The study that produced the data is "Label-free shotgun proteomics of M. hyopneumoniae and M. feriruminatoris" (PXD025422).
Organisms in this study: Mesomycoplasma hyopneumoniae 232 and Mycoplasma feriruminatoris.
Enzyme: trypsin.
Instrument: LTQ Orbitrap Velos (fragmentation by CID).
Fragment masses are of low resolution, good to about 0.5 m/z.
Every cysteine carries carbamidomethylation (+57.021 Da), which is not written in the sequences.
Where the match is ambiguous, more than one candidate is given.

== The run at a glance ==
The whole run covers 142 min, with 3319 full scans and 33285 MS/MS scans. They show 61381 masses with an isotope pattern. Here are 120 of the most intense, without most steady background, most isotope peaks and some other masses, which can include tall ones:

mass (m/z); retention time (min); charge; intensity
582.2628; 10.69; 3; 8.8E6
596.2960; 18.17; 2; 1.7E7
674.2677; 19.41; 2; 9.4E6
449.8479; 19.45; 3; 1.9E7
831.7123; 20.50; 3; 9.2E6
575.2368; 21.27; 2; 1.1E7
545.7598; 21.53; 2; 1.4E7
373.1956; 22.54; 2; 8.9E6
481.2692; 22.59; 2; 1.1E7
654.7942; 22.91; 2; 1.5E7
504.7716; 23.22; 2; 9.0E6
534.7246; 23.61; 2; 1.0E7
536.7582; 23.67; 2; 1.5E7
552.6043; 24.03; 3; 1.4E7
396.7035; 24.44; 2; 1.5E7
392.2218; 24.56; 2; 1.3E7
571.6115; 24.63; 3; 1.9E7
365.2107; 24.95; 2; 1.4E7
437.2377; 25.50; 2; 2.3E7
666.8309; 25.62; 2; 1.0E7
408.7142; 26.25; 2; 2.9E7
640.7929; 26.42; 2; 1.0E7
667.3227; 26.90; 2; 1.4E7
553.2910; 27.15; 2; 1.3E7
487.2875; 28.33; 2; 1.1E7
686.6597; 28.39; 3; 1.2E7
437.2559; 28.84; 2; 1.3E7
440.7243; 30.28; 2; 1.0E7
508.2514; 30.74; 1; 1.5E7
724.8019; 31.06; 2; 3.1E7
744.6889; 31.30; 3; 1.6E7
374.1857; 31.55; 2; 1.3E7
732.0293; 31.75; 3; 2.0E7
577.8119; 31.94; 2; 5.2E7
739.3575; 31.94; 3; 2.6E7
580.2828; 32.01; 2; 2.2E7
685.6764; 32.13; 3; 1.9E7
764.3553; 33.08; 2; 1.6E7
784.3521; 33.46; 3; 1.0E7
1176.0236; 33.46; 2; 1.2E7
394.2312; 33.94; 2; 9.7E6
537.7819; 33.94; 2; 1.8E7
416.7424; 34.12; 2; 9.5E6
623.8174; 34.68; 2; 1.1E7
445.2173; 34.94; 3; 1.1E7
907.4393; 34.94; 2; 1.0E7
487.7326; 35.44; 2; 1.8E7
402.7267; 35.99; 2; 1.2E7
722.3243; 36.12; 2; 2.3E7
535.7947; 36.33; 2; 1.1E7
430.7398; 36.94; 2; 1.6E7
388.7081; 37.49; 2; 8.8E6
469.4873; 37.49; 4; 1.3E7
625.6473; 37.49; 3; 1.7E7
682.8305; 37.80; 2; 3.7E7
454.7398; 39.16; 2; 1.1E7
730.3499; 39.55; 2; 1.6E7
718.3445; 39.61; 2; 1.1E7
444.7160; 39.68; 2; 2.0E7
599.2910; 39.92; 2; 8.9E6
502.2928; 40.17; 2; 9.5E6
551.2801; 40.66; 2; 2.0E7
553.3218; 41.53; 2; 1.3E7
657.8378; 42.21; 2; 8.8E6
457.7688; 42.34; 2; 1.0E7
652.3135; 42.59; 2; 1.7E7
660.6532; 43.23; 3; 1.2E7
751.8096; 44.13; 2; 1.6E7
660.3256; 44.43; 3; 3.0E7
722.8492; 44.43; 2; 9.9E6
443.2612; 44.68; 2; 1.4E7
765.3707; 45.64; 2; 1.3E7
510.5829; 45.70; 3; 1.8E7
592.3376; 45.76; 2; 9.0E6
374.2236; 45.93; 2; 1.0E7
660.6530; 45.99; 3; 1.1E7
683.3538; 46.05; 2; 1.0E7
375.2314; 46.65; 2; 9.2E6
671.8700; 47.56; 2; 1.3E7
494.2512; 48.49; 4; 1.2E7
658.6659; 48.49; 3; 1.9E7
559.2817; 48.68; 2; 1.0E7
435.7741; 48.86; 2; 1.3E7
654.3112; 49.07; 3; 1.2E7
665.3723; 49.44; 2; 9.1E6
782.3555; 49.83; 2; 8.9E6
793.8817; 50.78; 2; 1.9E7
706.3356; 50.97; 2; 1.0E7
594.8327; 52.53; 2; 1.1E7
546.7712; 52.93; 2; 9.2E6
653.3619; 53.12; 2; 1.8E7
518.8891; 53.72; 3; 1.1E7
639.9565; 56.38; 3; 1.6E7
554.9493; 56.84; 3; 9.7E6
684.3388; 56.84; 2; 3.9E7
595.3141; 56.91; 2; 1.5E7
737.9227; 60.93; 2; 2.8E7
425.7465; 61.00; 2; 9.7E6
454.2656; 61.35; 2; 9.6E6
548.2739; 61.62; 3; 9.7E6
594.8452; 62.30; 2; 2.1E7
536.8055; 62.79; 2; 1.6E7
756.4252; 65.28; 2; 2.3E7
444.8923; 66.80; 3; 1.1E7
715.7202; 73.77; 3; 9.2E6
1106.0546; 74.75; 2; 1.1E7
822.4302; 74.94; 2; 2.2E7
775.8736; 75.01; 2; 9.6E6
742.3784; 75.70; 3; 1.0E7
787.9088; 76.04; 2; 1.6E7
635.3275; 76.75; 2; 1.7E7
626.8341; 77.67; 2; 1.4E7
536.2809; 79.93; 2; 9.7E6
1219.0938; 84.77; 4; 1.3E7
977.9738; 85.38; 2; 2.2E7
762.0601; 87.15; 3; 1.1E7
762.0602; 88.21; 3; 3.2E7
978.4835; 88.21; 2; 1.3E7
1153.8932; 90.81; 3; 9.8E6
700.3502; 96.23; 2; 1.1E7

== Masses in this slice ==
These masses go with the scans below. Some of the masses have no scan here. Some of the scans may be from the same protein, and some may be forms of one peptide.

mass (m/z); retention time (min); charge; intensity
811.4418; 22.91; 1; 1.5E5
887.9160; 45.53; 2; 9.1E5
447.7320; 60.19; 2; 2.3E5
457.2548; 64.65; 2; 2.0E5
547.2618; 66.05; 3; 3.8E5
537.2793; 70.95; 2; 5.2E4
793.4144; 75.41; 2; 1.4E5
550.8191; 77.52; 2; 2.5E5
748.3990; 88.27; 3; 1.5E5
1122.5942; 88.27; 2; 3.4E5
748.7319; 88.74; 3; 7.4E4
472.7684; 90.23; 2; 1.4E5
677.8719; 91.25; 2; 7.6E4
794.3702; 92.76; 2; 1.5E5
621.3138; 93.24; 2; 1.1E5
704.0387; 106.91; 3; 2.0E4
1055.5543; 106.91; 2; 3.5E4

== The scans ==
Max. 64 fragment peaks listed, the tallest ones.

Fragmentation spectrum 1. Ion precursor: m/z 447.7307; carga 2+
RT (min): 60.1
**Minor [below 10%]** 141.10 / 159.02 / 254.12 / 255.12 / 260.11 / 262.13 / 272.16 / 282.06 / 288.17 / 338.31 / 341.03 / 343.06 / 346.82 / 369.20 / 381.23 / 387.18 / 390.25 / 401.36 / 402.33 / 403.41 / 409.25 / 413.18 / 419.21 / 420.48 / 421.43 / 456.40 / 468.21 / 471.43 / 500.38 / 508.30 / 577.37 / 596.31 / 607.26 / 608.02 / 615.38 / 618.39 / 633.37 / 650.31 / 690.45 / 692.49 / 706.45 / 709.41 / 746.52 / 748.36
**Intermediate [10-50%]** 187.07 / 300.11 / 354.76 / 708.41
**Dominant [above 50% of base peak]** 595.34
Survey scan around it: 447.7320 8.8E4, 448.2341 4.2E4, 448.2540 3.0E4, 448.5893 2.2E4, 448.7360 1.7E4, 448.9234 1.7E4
Likeliest peptide: DAISVFDK (prob. 0.99)
From: DNA polymerase III, beta chain (dnaN, Q602E8, Mesomycoplasma hyopneumoniae)
Fragment ions:
- 159.02: a(2)
- 187.07: b(2)
- 272.16: a(3)
- 282.06: b(3)-H2O
- 300.11: b(3)
- 354.76: y(6)(2+)
- 369.20: b(4)-H2O
- 387.18: b(4)
- 390.25: y(7)(2+)
- 409.25: y(3)
- 468.21: b(5)-H2O
- 508.30: y(4)
- 595.34: y(5)
- 596.31: y(5) iso1
- 708.41: y(6)
- 709.41: y(6) iso1

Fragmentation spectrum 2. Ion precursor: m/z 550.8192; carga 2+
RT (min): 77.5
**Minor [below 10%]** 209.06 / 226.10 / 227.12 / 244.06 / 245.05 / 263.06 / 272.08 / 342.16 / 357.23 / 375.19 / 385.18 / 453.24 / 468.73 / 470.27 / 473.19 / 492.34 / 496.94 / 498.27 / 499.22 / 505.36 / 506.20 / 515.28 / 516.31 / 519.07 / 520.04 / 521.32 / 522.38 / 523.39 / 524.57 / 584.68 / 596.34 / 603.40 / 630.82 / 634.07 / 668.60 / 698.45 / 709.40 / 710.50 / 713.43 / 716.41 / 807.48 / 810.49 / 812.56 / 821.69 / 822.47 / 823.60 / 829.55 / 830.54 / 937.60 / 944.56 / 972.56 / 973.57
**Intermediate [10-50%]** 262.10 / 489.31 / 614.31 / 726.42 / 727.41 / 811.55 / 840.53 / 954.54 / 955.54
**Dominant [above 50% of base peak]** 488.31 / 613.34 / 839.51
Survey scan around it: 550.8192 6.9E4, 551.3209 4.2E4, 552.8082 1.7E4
Likeliest peptide: RDILDLIDK (prob. 0.99)
From: DNA polymerase III, beta chain (dnaN, Q602E8, Mesomycoplasma hyopneumoniae)
Fragment ions:
- 262.10: y(2)
- 272.08: b(2)
- 375.19: y(3)
- 385.18: b(3)
- 488.31: y(4)
- 489.31: y(4) iso1
- 498.27: b(4)
- 499.22: b(4) iso1
- 596.34: b(5)-NH3
- 603.40: y(5)
- 613.34: b(5)
- 614.31: b(5) iso1
- 709.40: b(6)-NH3
- 710.50: b(6)-NH3 iso1
- 716.41: y(6)
- 726.42: b(6)
- 727.41: b(6) iso1
- 811.55: a(7) or y(7)-H2O
- 822.47: b(7)-NH3
- 823.60: b(7)-NH3 iso1
- 829.55: y(7)
- 830.54: y(7) iso1
- 839.51: b(7)
- 840.53: b(7) iso1
- 954.54: b(8)
- 955.54: b(8) iso1

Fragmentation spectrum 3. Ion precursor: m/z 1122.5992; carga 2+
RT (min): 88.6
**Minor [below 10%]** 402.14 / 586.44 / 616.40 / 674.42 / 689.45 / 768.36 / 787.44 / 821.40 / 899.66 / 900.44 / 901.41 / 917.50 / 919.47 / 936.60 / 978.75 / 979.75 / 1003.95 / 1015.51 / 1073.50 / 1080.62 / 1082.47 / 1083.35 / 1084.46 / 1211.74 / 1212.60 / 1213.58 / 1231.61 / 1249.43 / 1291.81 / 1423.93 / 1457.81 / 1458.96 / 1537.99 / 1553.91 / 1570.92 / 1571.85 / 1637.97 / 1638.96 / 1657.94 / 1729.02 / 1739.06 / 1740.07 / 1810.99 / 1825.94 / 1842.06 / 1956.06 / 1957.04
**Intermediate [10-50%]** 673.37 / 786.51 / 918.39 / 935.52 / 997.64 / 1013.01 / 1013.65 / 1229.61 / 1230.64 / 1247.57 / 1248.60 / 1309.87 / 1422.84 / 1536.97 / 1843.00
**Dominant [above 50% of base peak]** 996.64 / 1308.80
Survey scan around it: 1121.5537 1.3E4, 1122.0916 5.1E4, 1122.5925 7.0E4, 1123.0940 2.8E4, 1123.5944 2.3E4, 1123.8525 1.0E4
Likeliest peptide: NTAFATTNNPSQPILSAINLR picked at isotope +1 (prob. 0.99)
From: DNA polymerase III, beta chain (dnaN, Q602E8, Mesomycoplasma hyopneumoniae)
Fragment ions:
- 402.14: y(3)
- 586.44: y(5)
- 673.37: y(6)
- 674.42: y(6) iso1
- 689.45: b(7)-H2O
- 768.36: y(7)-H2O
- 786.51: y(7)
- 787.44: y(7) iso1
- 821.40: b(8)
- 899.66: y(8)
- 917.50: b(9)-H2O
- 918.39: b(9)-NH3
- 919.47: b(9)-NH3 iso1
- 935.52: b(9)
- 936.60: b(9) iso1
- 996.64: y(9)
- 997.64: y(9) iso1
- 1015.51: b(10)-NH3
- 1211.74: y(11)
- 1229.61: b(12)-H2O
- 1230.64: b(12)-NH3
- 1231.61: b(12)-NH3 iso1
- 1247.57: b(12)
- 1248.60: b(12) iso1
- 1291.81: y(12)-NH3
- 1308.80: y(12)
- 1309.87: y(12) iso1
- 1422.84: y(13)
- 1423.93: y(13) iso1
- 1457.81: b(14)
- 1458.96: b(14) iso1
- 1536.97: y(14)
- 1537.99: y(14) iso1
- 1553.91: b(15)-NH3
- 1570.92: b(15)
- 1571.85: b(15) iso1
- 1637.97: y(15)
- 1657.94: b(16)
- 1729.02: b(17)
- 1739.06: y(16)
- 1740.07: y(16) iso1
- 1842.06: b(18)
- 1956.06: b(19)

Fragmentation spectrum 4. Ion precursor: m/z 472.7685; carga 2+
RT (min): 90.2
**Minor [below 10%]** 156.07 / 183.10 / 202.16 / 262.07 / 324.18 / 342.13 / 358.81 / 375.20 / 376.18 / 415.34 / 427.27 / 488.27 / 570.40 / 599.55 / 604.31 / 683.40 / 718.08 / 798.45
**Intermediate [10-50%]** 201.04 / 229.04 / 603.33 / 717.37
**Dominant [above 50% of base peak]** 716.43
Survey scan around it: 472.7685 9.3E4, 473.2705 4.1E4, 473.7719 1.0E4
Relative to scan 2, the neutral mass is about 156.10 Da lighter. The peaks in common include scan 2's y(2), y(3), y(4), y(5) and y(6). Shifted by that mass: scan 2's b(3) to 229.04 (b(2) here), b(4) to 342.13 (b(3) here), b(6) to 570.40 (b(5) here), b(7) to 683.40 (b(6) here), b(8) to 798.45 (b(7) here).
Likeliest peptide: DILDLIDK (prob. 0.99)
From: DNA polymerase III, beta chain (dnaN, Q602E8, Mesomycoplasma hyopneumoniae)
Fragment ions:
- 201.04: a(2)
- 229.04: b(2)
- 262.07: y(2)
- 324.18: b(3)-H2O
- 342.13: b(3)
- 375.20: y(3)
- 488.27: y(4)
- 570.40: b(5)
- 603.33: y(5)
- 604.31: y(5) iso1
- 683.40: b(6)
- 716.43: y(6)
- 717.37: y(6) iso1
- 798.45: b(7)

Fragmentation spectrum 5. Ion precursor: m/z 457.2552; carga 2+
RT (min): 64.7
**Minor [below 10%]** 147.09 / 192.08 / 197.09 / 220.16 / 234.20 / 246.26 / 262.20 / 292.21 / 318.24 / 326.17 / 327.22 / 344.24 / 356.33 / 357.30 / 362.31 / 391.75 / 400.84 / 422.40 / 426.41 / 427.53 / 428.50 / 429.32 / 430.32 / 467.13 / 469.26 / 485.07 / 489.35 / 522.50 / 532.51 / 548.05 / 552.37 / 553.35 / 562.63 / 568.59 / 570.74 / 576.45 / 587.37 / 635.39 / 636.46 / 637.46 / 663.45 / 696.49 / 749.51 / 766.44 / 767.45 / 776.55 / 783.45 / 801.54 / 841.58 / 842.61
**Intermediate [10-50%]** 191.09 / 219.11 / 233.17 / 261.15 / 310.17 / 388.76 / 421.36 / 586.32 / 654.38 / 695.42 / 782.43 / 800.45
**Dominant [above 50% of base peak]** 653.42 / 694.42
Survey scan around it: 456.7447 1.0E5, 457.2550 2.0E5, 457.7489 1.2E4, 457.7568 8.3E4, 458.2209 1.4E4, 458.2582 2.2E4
Likeliest peptide: IFTIEYK (prob. 0.70)
From: DNA polymerase III, beta chain (dnaN, Q602E8, Mesomycoplasma hyopneumoniae), if the peptide is right
Fragment ions:
- 233.17: a(2)
- 261.15: b(2)
- 310.17: y(2)
- 318.24: y(5)-H2O(2+)
- 362.31: b(3)
- 391.75: y(6)-H2O(2+)
- 552.37: y(4)
- 553.35: y(4) iso1
- 586.32: b(5)-H2O
- 587.37: b(5)-H2O iso1
- 635.39: y(5)-H2O
- 636.46: y(5)-H2O iso1
- 653.42: y(5)
- 654.38: y(5) iso1
- 749.51: b(6)-H2O
- 767.45: b(6)
- 782.43: y(6)-H2O
- 800.45: y(6)
- 801.54: y(6) iso1

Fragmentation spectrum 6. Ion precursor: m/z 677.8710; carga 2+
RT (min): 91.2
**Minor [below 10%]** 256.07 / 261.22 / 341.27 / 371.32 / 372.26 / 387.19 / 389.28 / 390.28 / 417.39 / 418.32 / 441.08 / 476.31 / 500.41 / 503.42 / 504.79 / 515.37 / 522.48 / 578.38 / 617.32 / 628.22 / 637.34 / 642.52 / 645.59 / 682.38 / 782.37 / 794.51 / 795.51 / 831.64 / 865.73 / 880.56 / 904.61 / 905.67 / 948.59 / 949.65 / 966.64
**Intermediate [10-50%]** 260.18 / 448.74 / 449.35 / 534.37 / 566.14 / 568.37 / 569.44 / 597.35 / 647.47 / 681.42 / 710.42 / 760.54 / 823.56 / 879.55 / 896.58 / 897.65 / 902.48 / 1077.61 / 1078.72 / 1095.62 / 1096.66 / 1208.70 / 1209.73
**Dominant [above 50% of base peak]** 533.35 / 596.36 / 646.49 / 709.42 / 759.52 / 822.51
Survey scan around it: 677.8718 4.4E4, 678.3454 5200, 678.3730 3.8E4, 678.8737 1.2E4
Likeliest peptide: (pyro)-QLSFHLIGSELK (prob. 0.99)
From: DNA polymerase III, beta chain (dnaN, Q602E8, Mesomycoplasma hyopneumoniae)
Fragment ions:
- 260.18: y(2)
- 389.28: y(3)
- 448.74: y(8)(2+)
- 476.31: y(4)
- 515.37: y(5)-H2O
- 522.48: y(9)(2+)
- 533.35: y(5)
- 534.37: y(5) iso1
- 566.14: y(10)(2+)
- 568.37: a(5)
- 578.38: b(5)-H2O
- 596.36: b(5)
- 597.35: b(5) iso1
- 646.49: y(6)
- 647.47: y(6) iso1
- 681.42: a(6)
- 709.42: b(6)
- 710.42: b(6) iso1
- 759.52: y(7)
- 760.54: y(7) iso1
- 794.51: a(7)
- 822.51: b(7)
- 823.56: b(7) iso1
- 879.55: b(8)
- 880.56: b(8) iso1
- 896.58: y(8)
- 897.65: y(8) iso1
- 948.59: b(9)-H2O
- 949.65: b(9)-NH3
- 966.64: b(9)
- 1077.61: b(10)-H2O
- 1078.72: b(10)-H2O iso1
- 1095.62: b(10)
- 1096.66: b(10) iso1
- 1208.70: b(11)
- 1209.73: b(11) iso1

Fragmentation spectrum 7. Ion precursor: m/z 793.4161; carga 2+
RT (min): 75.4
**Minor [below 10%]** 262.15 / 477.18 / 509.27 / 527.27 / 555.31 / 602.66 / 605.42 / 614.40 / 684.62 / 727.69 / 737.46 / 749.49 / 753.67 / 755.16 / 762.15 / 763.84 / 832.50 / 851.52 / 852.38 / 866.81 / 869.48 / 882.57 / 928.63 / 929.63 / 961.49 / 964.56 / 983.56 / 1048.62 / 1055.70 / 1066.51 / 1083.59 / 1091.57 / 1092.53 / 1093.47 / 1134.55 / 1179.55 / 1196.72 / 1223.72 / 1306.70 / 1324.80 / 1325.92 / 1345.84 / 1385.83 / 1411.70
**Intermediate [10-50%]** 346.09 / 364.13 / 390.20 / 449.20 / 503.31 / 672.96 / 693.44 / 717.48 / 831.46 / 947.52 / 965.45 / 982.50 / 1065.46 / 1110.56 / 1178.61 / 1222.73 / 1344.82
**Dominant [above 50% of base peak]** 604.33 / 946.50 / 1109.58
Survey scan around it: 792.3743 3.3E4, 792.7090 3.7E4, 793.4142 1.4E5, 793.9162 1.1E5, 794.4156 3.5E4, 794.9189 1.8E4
Likeliest peptide: ISYIYDNLTIQSR (prob. 0.99)
From: DNA polymerase III, beta chain (dnaN, Q602E8, Mesomycoplasma hyopneumoniae)
Fragment ions:
- 262.15: y(2)
- 346.09: b(3)-H2O
- 364.13: b(3)
- 390.20: y(3)
- 449.20: a(4)
- 477.18: b(4)
- 503.31: y(4)
- 555.31: y(9)(2+)
- 604.33: y(5)
- 605.42: y(5) iso1
- 693.44: y(11)(2+)
- 717.48: y(6)
- 831.46: y(7)
- 832.50: y(7) iso1
- 851.52: b(7)-H2O
- 852.38: b(7)-NH3
- 869.48: b(7)
- 928.63: y(8)-H2O
- 946.50: y(8)
- 947.52: y(8) iso1
- 964.56: b(8)-H2O
- 965.45: b(8)-NH3
- 982.50: b(8)
- 983.56: b(8) iso1
- 1065.46: b(9)-H2O
- 1083.59: b(9)
- 1091.57: y(9)-H2O
- 1092.53: y(9)-NH3
- 1093.47: y(9)-NH3 iso1
- 1109.58: y(9)
- 1110.56: y(9) iso1
- 1178.61: b(10)-H2O
- 1196.72: b(10)
- 1222.73: y(10)
- 1223.72: y(10) iso1
- 1306.70: b(11)-H2O
- 1324.80: b(11)
- 1325.92: b(11) iso1
- 1385.83: y(11)
- 1411.70: b(12)

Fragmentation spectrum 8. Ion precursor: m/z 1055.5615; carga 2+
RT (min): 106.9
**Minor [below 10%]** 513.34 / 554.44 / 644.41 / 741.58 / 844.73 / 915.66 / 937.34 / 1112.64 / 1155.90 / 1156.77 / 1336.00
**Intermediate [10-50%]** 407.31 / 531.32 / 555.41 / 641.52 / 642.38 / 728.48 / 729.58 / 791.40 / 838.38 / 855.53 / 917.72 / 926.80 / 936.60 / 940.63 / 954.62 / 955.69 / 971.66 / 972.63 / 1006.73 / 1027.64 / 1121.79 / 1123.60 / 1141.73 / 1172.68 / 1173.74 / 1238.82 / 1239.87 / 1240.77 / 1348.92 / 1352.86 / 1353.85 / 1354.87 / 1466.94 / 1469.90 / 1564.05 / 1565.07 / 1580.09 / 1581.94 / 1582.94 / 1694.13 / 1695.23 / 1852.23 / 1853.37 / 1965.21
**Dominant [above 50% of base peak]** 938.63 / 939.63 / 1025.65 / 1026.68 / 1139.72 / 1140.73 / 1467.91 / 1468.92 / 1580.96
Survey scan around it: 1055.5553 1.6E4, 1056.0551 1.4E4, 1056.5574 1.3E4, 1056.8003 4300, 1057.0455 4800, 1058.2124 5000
Likeliest peptide: MQSAILNNVNSPLSSFFLK (prob. 0.90)
From: DNA polymerase III, beta chain (dnaN, Q602E8, Mesomycoplasma hyopneumoniae)
Fragment ions:
- 407.31: y(3)
- 513.34: b(5)-H2O
- 531.32: b(5)
- 554.44: y(4)
- 641.52: y(5)
- 644.41: b(6)
- 728.48: y(6)
- 741.58: b(7)-NH3
- 855.53: b(8)-NH3
- 938.63: y(8)
- 954.62: b(9)-NH3
- 971.66: b(9)
- 1025.65: y(9)
- 1139.72: y(10)
- 1172.68: b(11)
- 1238.82: y(11)
- 1352.86: y(12)
- 1466.94: y(13)
- 1580.09: y(14)

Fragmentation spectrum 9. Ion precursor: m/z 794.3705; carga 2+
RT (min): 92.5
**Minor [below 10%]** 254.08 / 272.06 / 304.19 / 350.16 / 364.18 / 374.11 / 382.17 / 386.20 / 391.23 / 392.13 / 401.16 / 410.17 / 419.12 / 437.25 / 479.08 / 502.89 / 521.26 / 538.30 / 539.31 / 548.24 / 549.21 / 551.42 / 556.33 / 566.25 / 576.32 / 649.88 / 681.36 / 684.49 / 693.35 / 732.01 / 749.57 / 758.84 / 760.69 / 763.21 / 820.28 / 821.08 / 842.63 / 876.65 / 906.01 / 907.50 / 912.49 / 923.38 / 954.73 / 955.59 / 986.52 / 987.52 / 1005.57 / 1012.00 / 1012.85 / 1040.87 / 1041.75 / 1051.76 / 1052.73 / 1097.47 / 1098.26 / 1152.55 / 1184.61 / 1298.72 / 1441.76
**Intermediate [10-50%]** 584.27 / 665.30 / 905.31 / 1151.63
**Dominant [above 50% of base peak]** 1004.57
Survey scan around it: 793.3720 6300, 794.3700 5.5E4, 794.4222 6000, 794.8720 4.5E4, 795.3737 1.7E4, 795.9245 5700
Likeliest peptide: DSSFFPEINFEQK (prob. 0.99)
From: DNA polymerase III, beta chain (dnaN, Q602E8, Mesomycoplasma hyopneumoniae)
Fragment ions:
- 419.12: b(4)-H2O
- 502.89: y(8)(2+)
- 551.42: y(4)
- 556.33: a(5)
- 566.25: b(5)-H2O
- 576.32: y(9)(2+)
- 584.27: b(5)
- 649.88: y(10)(2+)
- 665.30: y(5)
- 681.36: b(6)
- 684.49: y(11)-H2O(2+)
- 905.31: b(8)-H2O
- 907.50: y(7)
- 923.38: b(8)
- 1004.57: y(8)
- 1005.57: y(8) iso1
- 1151.63: y(9)
- 1152.55: y(9) iso1
- 1184.61: b(10)

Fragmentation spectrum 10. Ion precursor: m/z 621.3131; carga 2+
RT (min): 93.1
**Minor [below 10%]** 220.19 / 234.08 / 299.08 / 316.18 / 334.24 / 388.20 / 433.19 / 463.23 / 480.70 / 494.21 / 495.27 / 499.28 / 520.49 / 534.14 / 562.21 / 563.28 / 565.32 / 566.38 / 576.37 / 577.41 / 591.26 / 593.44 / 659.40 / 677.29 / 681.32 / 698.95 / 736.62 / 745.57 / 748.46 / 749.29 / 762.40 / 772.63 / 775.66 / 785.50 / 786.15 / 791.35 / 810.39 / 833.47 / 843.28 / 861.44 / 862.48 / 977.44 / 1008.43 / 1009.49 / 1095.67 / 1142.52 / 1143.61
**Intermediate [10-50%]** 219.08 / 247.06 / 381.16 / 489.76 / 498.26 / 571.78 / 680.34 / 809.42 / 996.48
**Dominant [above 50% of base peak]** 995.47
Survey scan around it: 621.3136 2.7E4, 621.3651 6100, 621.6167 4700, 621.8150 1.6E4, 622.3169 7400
Likeliest peptide: VFWEDAIFSK (prob. 0.50) or VFWEDALFSK (prob. 0.50)
The I/L forms fit the peaks equally well.
From: DNA polymerase III, beta chain (dnaN, Q602E8, Mesomycoplasma hyopneumoniae)
Fragment ions for the leading candidate:
- 219.08: a(2)
- 234.08: y(2)
- 247.06: b(2)
- 381.16: y(3)
- 433.19: b(3)
- 494.21: y(4)
- 495.27: y(4) iso1
- 498.26: y(8)(2+)
- 534.14: a(4)
- 562.21: b(4)
- 563.28: b(4) iso1
- 565.32: y(5)
- 566.38: y(5) iso1
- 571.78: y(9)(2+)
- 677.29: b(5)
- 680.34: y(6)
- 681.32: y(6) iso1
- 748.46: b(6)
- 749.29: b(6) iso1
- 809.42: y(7)
- 810.39: y(7) iso1
- 861.44: b(7)
- 862.48: b(7) iso1
- 995.47: y(8)
- 996.48: y(8) iso1
- 1008.43: b(8)
- 1009.49: b(8) iso1
- 1142.52: y(9)
- 1143.61: y(9) iso1

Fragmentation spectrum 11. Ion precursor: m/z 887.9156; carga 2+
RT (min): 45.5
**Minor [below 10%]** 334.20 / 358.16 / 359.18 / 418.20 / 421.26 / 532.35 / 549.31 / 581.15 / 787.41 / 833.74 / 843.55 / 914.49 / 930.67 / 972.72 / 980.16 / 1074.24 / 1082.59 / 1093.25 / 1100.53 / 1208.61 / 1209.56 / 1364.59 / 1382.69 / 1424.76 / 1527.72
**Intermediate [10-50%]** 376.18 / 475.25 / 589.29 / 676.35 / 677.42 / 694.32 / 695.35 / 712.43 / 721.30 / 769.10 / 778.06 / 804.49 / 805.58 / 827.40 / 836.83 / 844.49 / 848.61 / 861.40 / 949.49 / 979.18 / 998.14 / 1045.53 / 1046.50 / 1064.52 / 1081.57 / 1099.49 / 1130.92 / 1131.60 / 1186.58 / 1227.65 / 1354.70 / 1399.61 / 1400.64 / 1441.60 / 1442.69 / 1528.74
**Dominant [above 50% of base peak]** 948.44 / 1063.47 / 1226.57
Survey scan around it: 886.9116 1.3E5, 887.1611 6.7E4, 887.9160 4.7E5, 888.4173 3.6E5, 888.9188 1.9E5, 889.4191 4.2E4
Likeliest peptide: GYISQYDSGQSNVQTK (prob. 0.99)
From: DNA polymerase III, beta chain (dnaN, Q602E8, Mesomycoplasma hyopneumoniae)
Fragment ions:
- 334.20: b(3)
- 358.16: y(3)-H2O
- 376.18: y(3)
- 421.26: b(4)
- 475.25: y(4)
- 549.31: b(5)
- 589.29: y(5)
- 676.35: y(6)
- 677.42: y(6) iso1
- 694.32: b(6)-H2O
- 712.43: b(6) or y(13)-H2O(2+)
- 721.30: y(13)(2+)
- 778.06: y(14)(2+)
- 787.41: y(7)-NH3
- 804.49: y(7)
- 827.40: b(7)
- 861.40: y(8)
- 914.49: b(8)
- 948.44: y(9)
- 949.49: y(9) iso1
- 1063.47: y(10)
- 1064.52: y(10) iso1
- 1099.49: b(10)
- 1100.53: b(10) iso1
- 1186.58: b(11)
- 1226.57: y(11)
- 1227.65: y(11) iso1
- 1354.70: y(12)
- 1399.61: b(13)
- 1400.64: b(13) iso1
- 1441.60: y(13)
- 1442.69: y(13) iso1
- 1527.72: b(14)
- 1528.74: b(14) iso1

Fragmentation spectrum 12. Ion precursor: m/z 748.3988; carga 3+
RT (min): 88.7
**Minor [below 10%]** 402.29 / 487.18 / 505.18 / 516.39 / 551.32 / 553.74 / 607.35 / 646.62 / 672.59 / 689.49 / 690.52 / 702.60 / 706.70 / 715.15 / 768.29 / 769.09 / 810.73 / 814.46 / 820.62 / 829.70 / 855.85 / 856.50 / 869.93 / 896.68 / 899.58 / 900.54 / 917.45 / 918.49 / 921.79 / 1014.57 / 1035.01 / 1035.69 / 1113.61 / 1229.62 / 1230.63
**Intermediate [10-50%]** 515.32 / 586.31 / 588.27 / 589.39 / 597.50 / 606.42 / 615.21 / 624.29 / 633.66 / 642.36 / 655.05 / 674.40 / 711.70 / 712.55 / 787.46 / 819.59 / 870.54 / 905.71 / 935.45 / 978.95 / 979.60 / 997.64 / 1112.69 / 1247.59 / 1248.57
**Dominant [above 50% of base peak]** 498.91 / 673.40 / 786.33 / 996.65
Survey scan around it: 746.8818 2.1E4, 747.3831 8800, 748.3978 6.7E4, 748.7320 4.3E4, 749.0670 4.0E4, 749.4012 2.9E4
Likeliest peptide: NTAFATTNNPSQPILSAINLR (prob. 0.99)
From: DNA polymerase III, beta chain (dnaN, Q602E8, Mesomycoplasma hyopneumoniae)
Fragment ions:
- 402.29: y(3)
- 487.18: b(5)-H2O
- 498.91: y(9)(2+)
- 505.18: b(5)
- 515.32: y(4)
- 516.39: y(4) iso1
- 551.32: b(11)-H2O(2+)
- 586.31: y(5)
- 588.27: b(6)-H2O
- 597.50: y(11)-H2O(2+)
- 606.42: y(11)(2+)
- 624.29: b(12)(2+)
- 655.05: y(12)(2+)
- 673.40: y(6)
- 674.40: y(6) iso1
- 769.09: y(14)(2+)
- 786.33: b(15)(2+) or y(7)
- 819.59: y(15)(2+)
- 829.70: b(16)(2+)
- 869.93: y(16)(2+)
- 896.68: y(17)-H2O(2+)
- 899.58: y(8)
- 900.54: y(8) iso1
- 905.71: y(17)(2+)
- 917.45: b(9)-H2O
- 918.49: b(9)-NH3
- 935.45: b(9)
- 978.95: y(18)(2+) or b(19)(2+)
- 996.65: y(9)
- 997.64: y(9) iso1
- 1035.01: b(20)(2+)
- 1247.59: b(12)
- 1248.57: b(12) iso1

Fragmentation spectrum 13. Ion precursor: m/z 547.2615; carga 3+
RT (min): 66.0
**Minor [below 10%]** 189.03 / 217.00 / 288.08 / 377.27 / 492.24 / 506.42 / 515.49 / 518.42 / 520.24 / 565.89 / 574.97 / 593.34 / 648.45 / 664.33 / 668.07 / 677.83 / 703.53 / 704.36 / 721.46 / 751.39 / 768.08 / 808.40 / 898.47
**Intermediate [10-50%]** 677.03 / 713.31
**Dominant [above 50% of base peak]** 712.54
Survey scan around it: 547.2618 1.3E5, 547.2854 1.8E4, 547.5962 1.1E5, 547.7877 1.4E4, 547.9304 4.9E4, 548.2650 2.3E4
Likeliest peptide: SEAGFLHFSATDTTR (prob. 0.99)
From: DNA polymerase III, beta chain (dnaN, Q602E8, Mesomycoplasma hyopneumoniae)
Fragment ions:
- 217.00: b(2)
- 377.27: y(3)
- 593.34: y(5)
- 648.45: y(11)(2+)
- 664.33: y(6)
- 668.07: y(12)-H2O(2+)
- 677.03: y(12)(2+)
- 703.53: y(13)-H2O(2+)
- 712.54: y(13)(2+)
- 751.39: y(7)
- 898.47: y(8)

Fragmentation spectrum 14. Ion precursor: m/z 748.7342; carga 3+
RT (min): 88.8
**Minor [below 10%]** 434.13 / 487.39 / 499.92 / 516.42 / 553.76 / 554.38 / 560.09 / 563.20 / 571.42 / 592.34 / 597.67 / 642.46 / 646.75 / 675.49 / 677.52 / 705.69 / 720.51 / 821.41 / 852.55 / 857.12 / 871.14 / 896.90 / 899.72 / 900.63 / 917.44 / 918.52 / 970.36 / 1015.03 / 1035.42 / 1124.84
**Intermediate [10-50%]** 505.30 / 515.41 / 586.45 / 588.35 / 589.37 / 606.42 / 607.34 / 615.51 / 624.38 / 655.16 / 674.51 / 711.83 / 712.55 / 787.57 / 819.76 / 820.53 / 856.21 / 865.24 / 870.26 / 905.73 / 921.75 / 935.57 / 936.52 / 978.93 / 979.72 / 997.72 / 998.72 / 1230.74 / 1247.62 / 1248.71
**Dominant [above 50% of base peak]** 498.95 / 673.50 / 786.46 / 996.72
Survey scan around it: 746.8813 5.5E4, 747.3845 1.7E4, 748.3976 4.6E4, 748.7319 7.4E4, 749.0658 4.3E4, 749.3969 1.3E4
Likeliest peptide: NTAFATTNNPSQPILSAINLR picked at isotope +1 (prob. 0.98)
From: DNA polymerase III, beta chain (dnaN, Q602E8, Mesomycoplasma hyopneumoniae)
Fragment ions:
- 487.39: b(5)-H2O
- 498.95: y(9)(2+)
- 505.30: b(5)
- 515.41: y(4)
- 516.42: y(4) iso1
- 563.20: y(10)(2+)
- 586.45: y(5)
- 588.35: b(6)-H2O
- 606.42: y(11)(2+) or b(6)
- 615.51: b(12)-H2O(2+)
- 624.38: b(12)(2+)
- 655.16: y(12)(2+)
- 673.50: y(6)
- 674.51: y(6) iso1
- 720.51: b(14)-H2O(2+)
- 819.76: y(15)(2+)
- 856.21: b(17)-H2O(2+)
- 865.24: b(17)(2+)
- 870.26: y(16)(2+)
- 899.72: y(8)
- 905.73: y(17)(2+)
- 917.44: b(9)-H2O
- 918.52: b(9)-NH3
- 921.75: b(18)(2+)
- 935.57: b(9)
- 936.52: b(9) iso1
- 978.93: b(19)(2+) or y(18)(2+)
- 996.72: y(9)
- 997.72: y(9) iso1
- 1015.03: y(19)(2+)
- 1124.84: y(10)
- 1247.62: b(12)
- 1248.71: b(12) iso1

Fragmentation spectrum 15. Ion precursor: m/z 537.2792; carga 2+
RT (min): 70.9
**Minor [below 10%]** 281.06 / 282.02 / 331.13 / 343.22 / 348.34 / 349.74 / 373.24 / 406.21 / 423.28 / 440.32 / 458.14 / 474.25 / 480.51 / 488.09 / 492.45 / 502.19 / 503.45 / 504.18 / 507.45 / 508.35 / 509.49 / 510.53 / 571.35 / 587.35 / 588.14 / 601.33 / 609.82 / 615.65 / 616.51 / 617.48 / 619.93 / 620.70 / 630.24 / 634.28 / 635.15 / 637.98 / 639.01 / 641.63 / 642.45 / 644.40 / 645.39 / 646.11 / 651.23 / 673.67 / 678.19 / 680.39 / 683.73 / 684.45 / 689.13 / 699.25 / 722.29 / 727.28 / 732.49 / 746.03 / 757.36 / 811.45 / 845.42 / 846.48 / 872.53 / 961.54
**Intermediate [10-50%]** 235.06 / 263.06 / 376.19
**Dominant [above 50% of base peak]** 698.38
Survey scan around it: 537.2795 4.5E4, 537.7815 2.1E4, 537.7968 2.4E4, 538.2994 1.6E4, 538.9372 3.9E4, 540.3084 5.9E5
Likeliest peptide: DFIPPELDK (prob. 0.99)
From: DNA polymerase III, beta chain (dnaN, Q602E8, Mesomycoplasma hyopneumoniae)
Fragment ions:
- 235.06: a(2)
- 263.06: b(2)
- 349.74: y(6)(2+)
- 376.19: b(3)
- 406.21: y(7)(2+)
- 504.18: y(4)
- 601.33: y(5)
- 698.38: y(6)
- 811.45: y(7)

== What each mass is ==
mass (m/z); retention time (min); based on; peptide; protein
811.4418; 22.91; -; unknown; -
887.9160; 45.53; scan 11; GYISQYDSGQSNVQTK; dnaN
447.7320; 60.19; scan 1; DAISVFDK; dnaN
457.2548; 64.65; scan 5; IFTIEYK (uncertain); dnaN, if the peptide is right
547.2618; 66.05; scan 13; SEAGFLHFSATDTTR; dnaN
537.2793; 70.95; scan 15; DFIPPELDK; dnaN
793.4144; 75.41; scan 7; ISYIYDNLTIQSR; dnaN
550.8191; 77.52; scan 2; RDILDLIDK; dnaN
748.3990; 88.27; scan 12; NTAFATTNNPSQPILSAINLR; dnaN
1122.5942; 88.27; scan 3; NTAFATTNNPSQPILSAINLR picked at isotope +1; dnaN
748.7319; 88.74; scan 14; NTAFATTNNPSQPILSAINLR picked at isotope +1; dnaN
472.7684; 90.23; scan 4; DILDLIDK; dnaN
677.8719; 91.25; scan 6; (pyro)-QLSFHLIGSELK; dnaN
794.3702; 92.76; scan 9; DSSFFPEINFEQK; dnaN
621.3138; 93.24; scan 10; VFWEDAIFSK (I or L uncertain); dnaN
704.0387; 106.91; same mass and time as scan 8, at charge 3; MQSAILNNVNSPLSSFFLK; dnaN
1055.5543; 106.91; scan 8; MQSAILNNVNSPLSSFFLK; dnaN

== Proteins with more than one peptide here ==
- Scans 1, 2, 3, 4, 6, 7, 8, 9, 10, 11, 12, 13, 14 and 15: 12 peptides of DNA polymerase III, beta chain (dnaN, Q602E8, Mesomycoplasma hyopneumoniae). These scans cover residues 17-35, 87-108, 112-124, 141-176, 201-209, 220-232, 260-268, 291-306 and 339-346 of its 378 residues. Scan 5 may belong here too.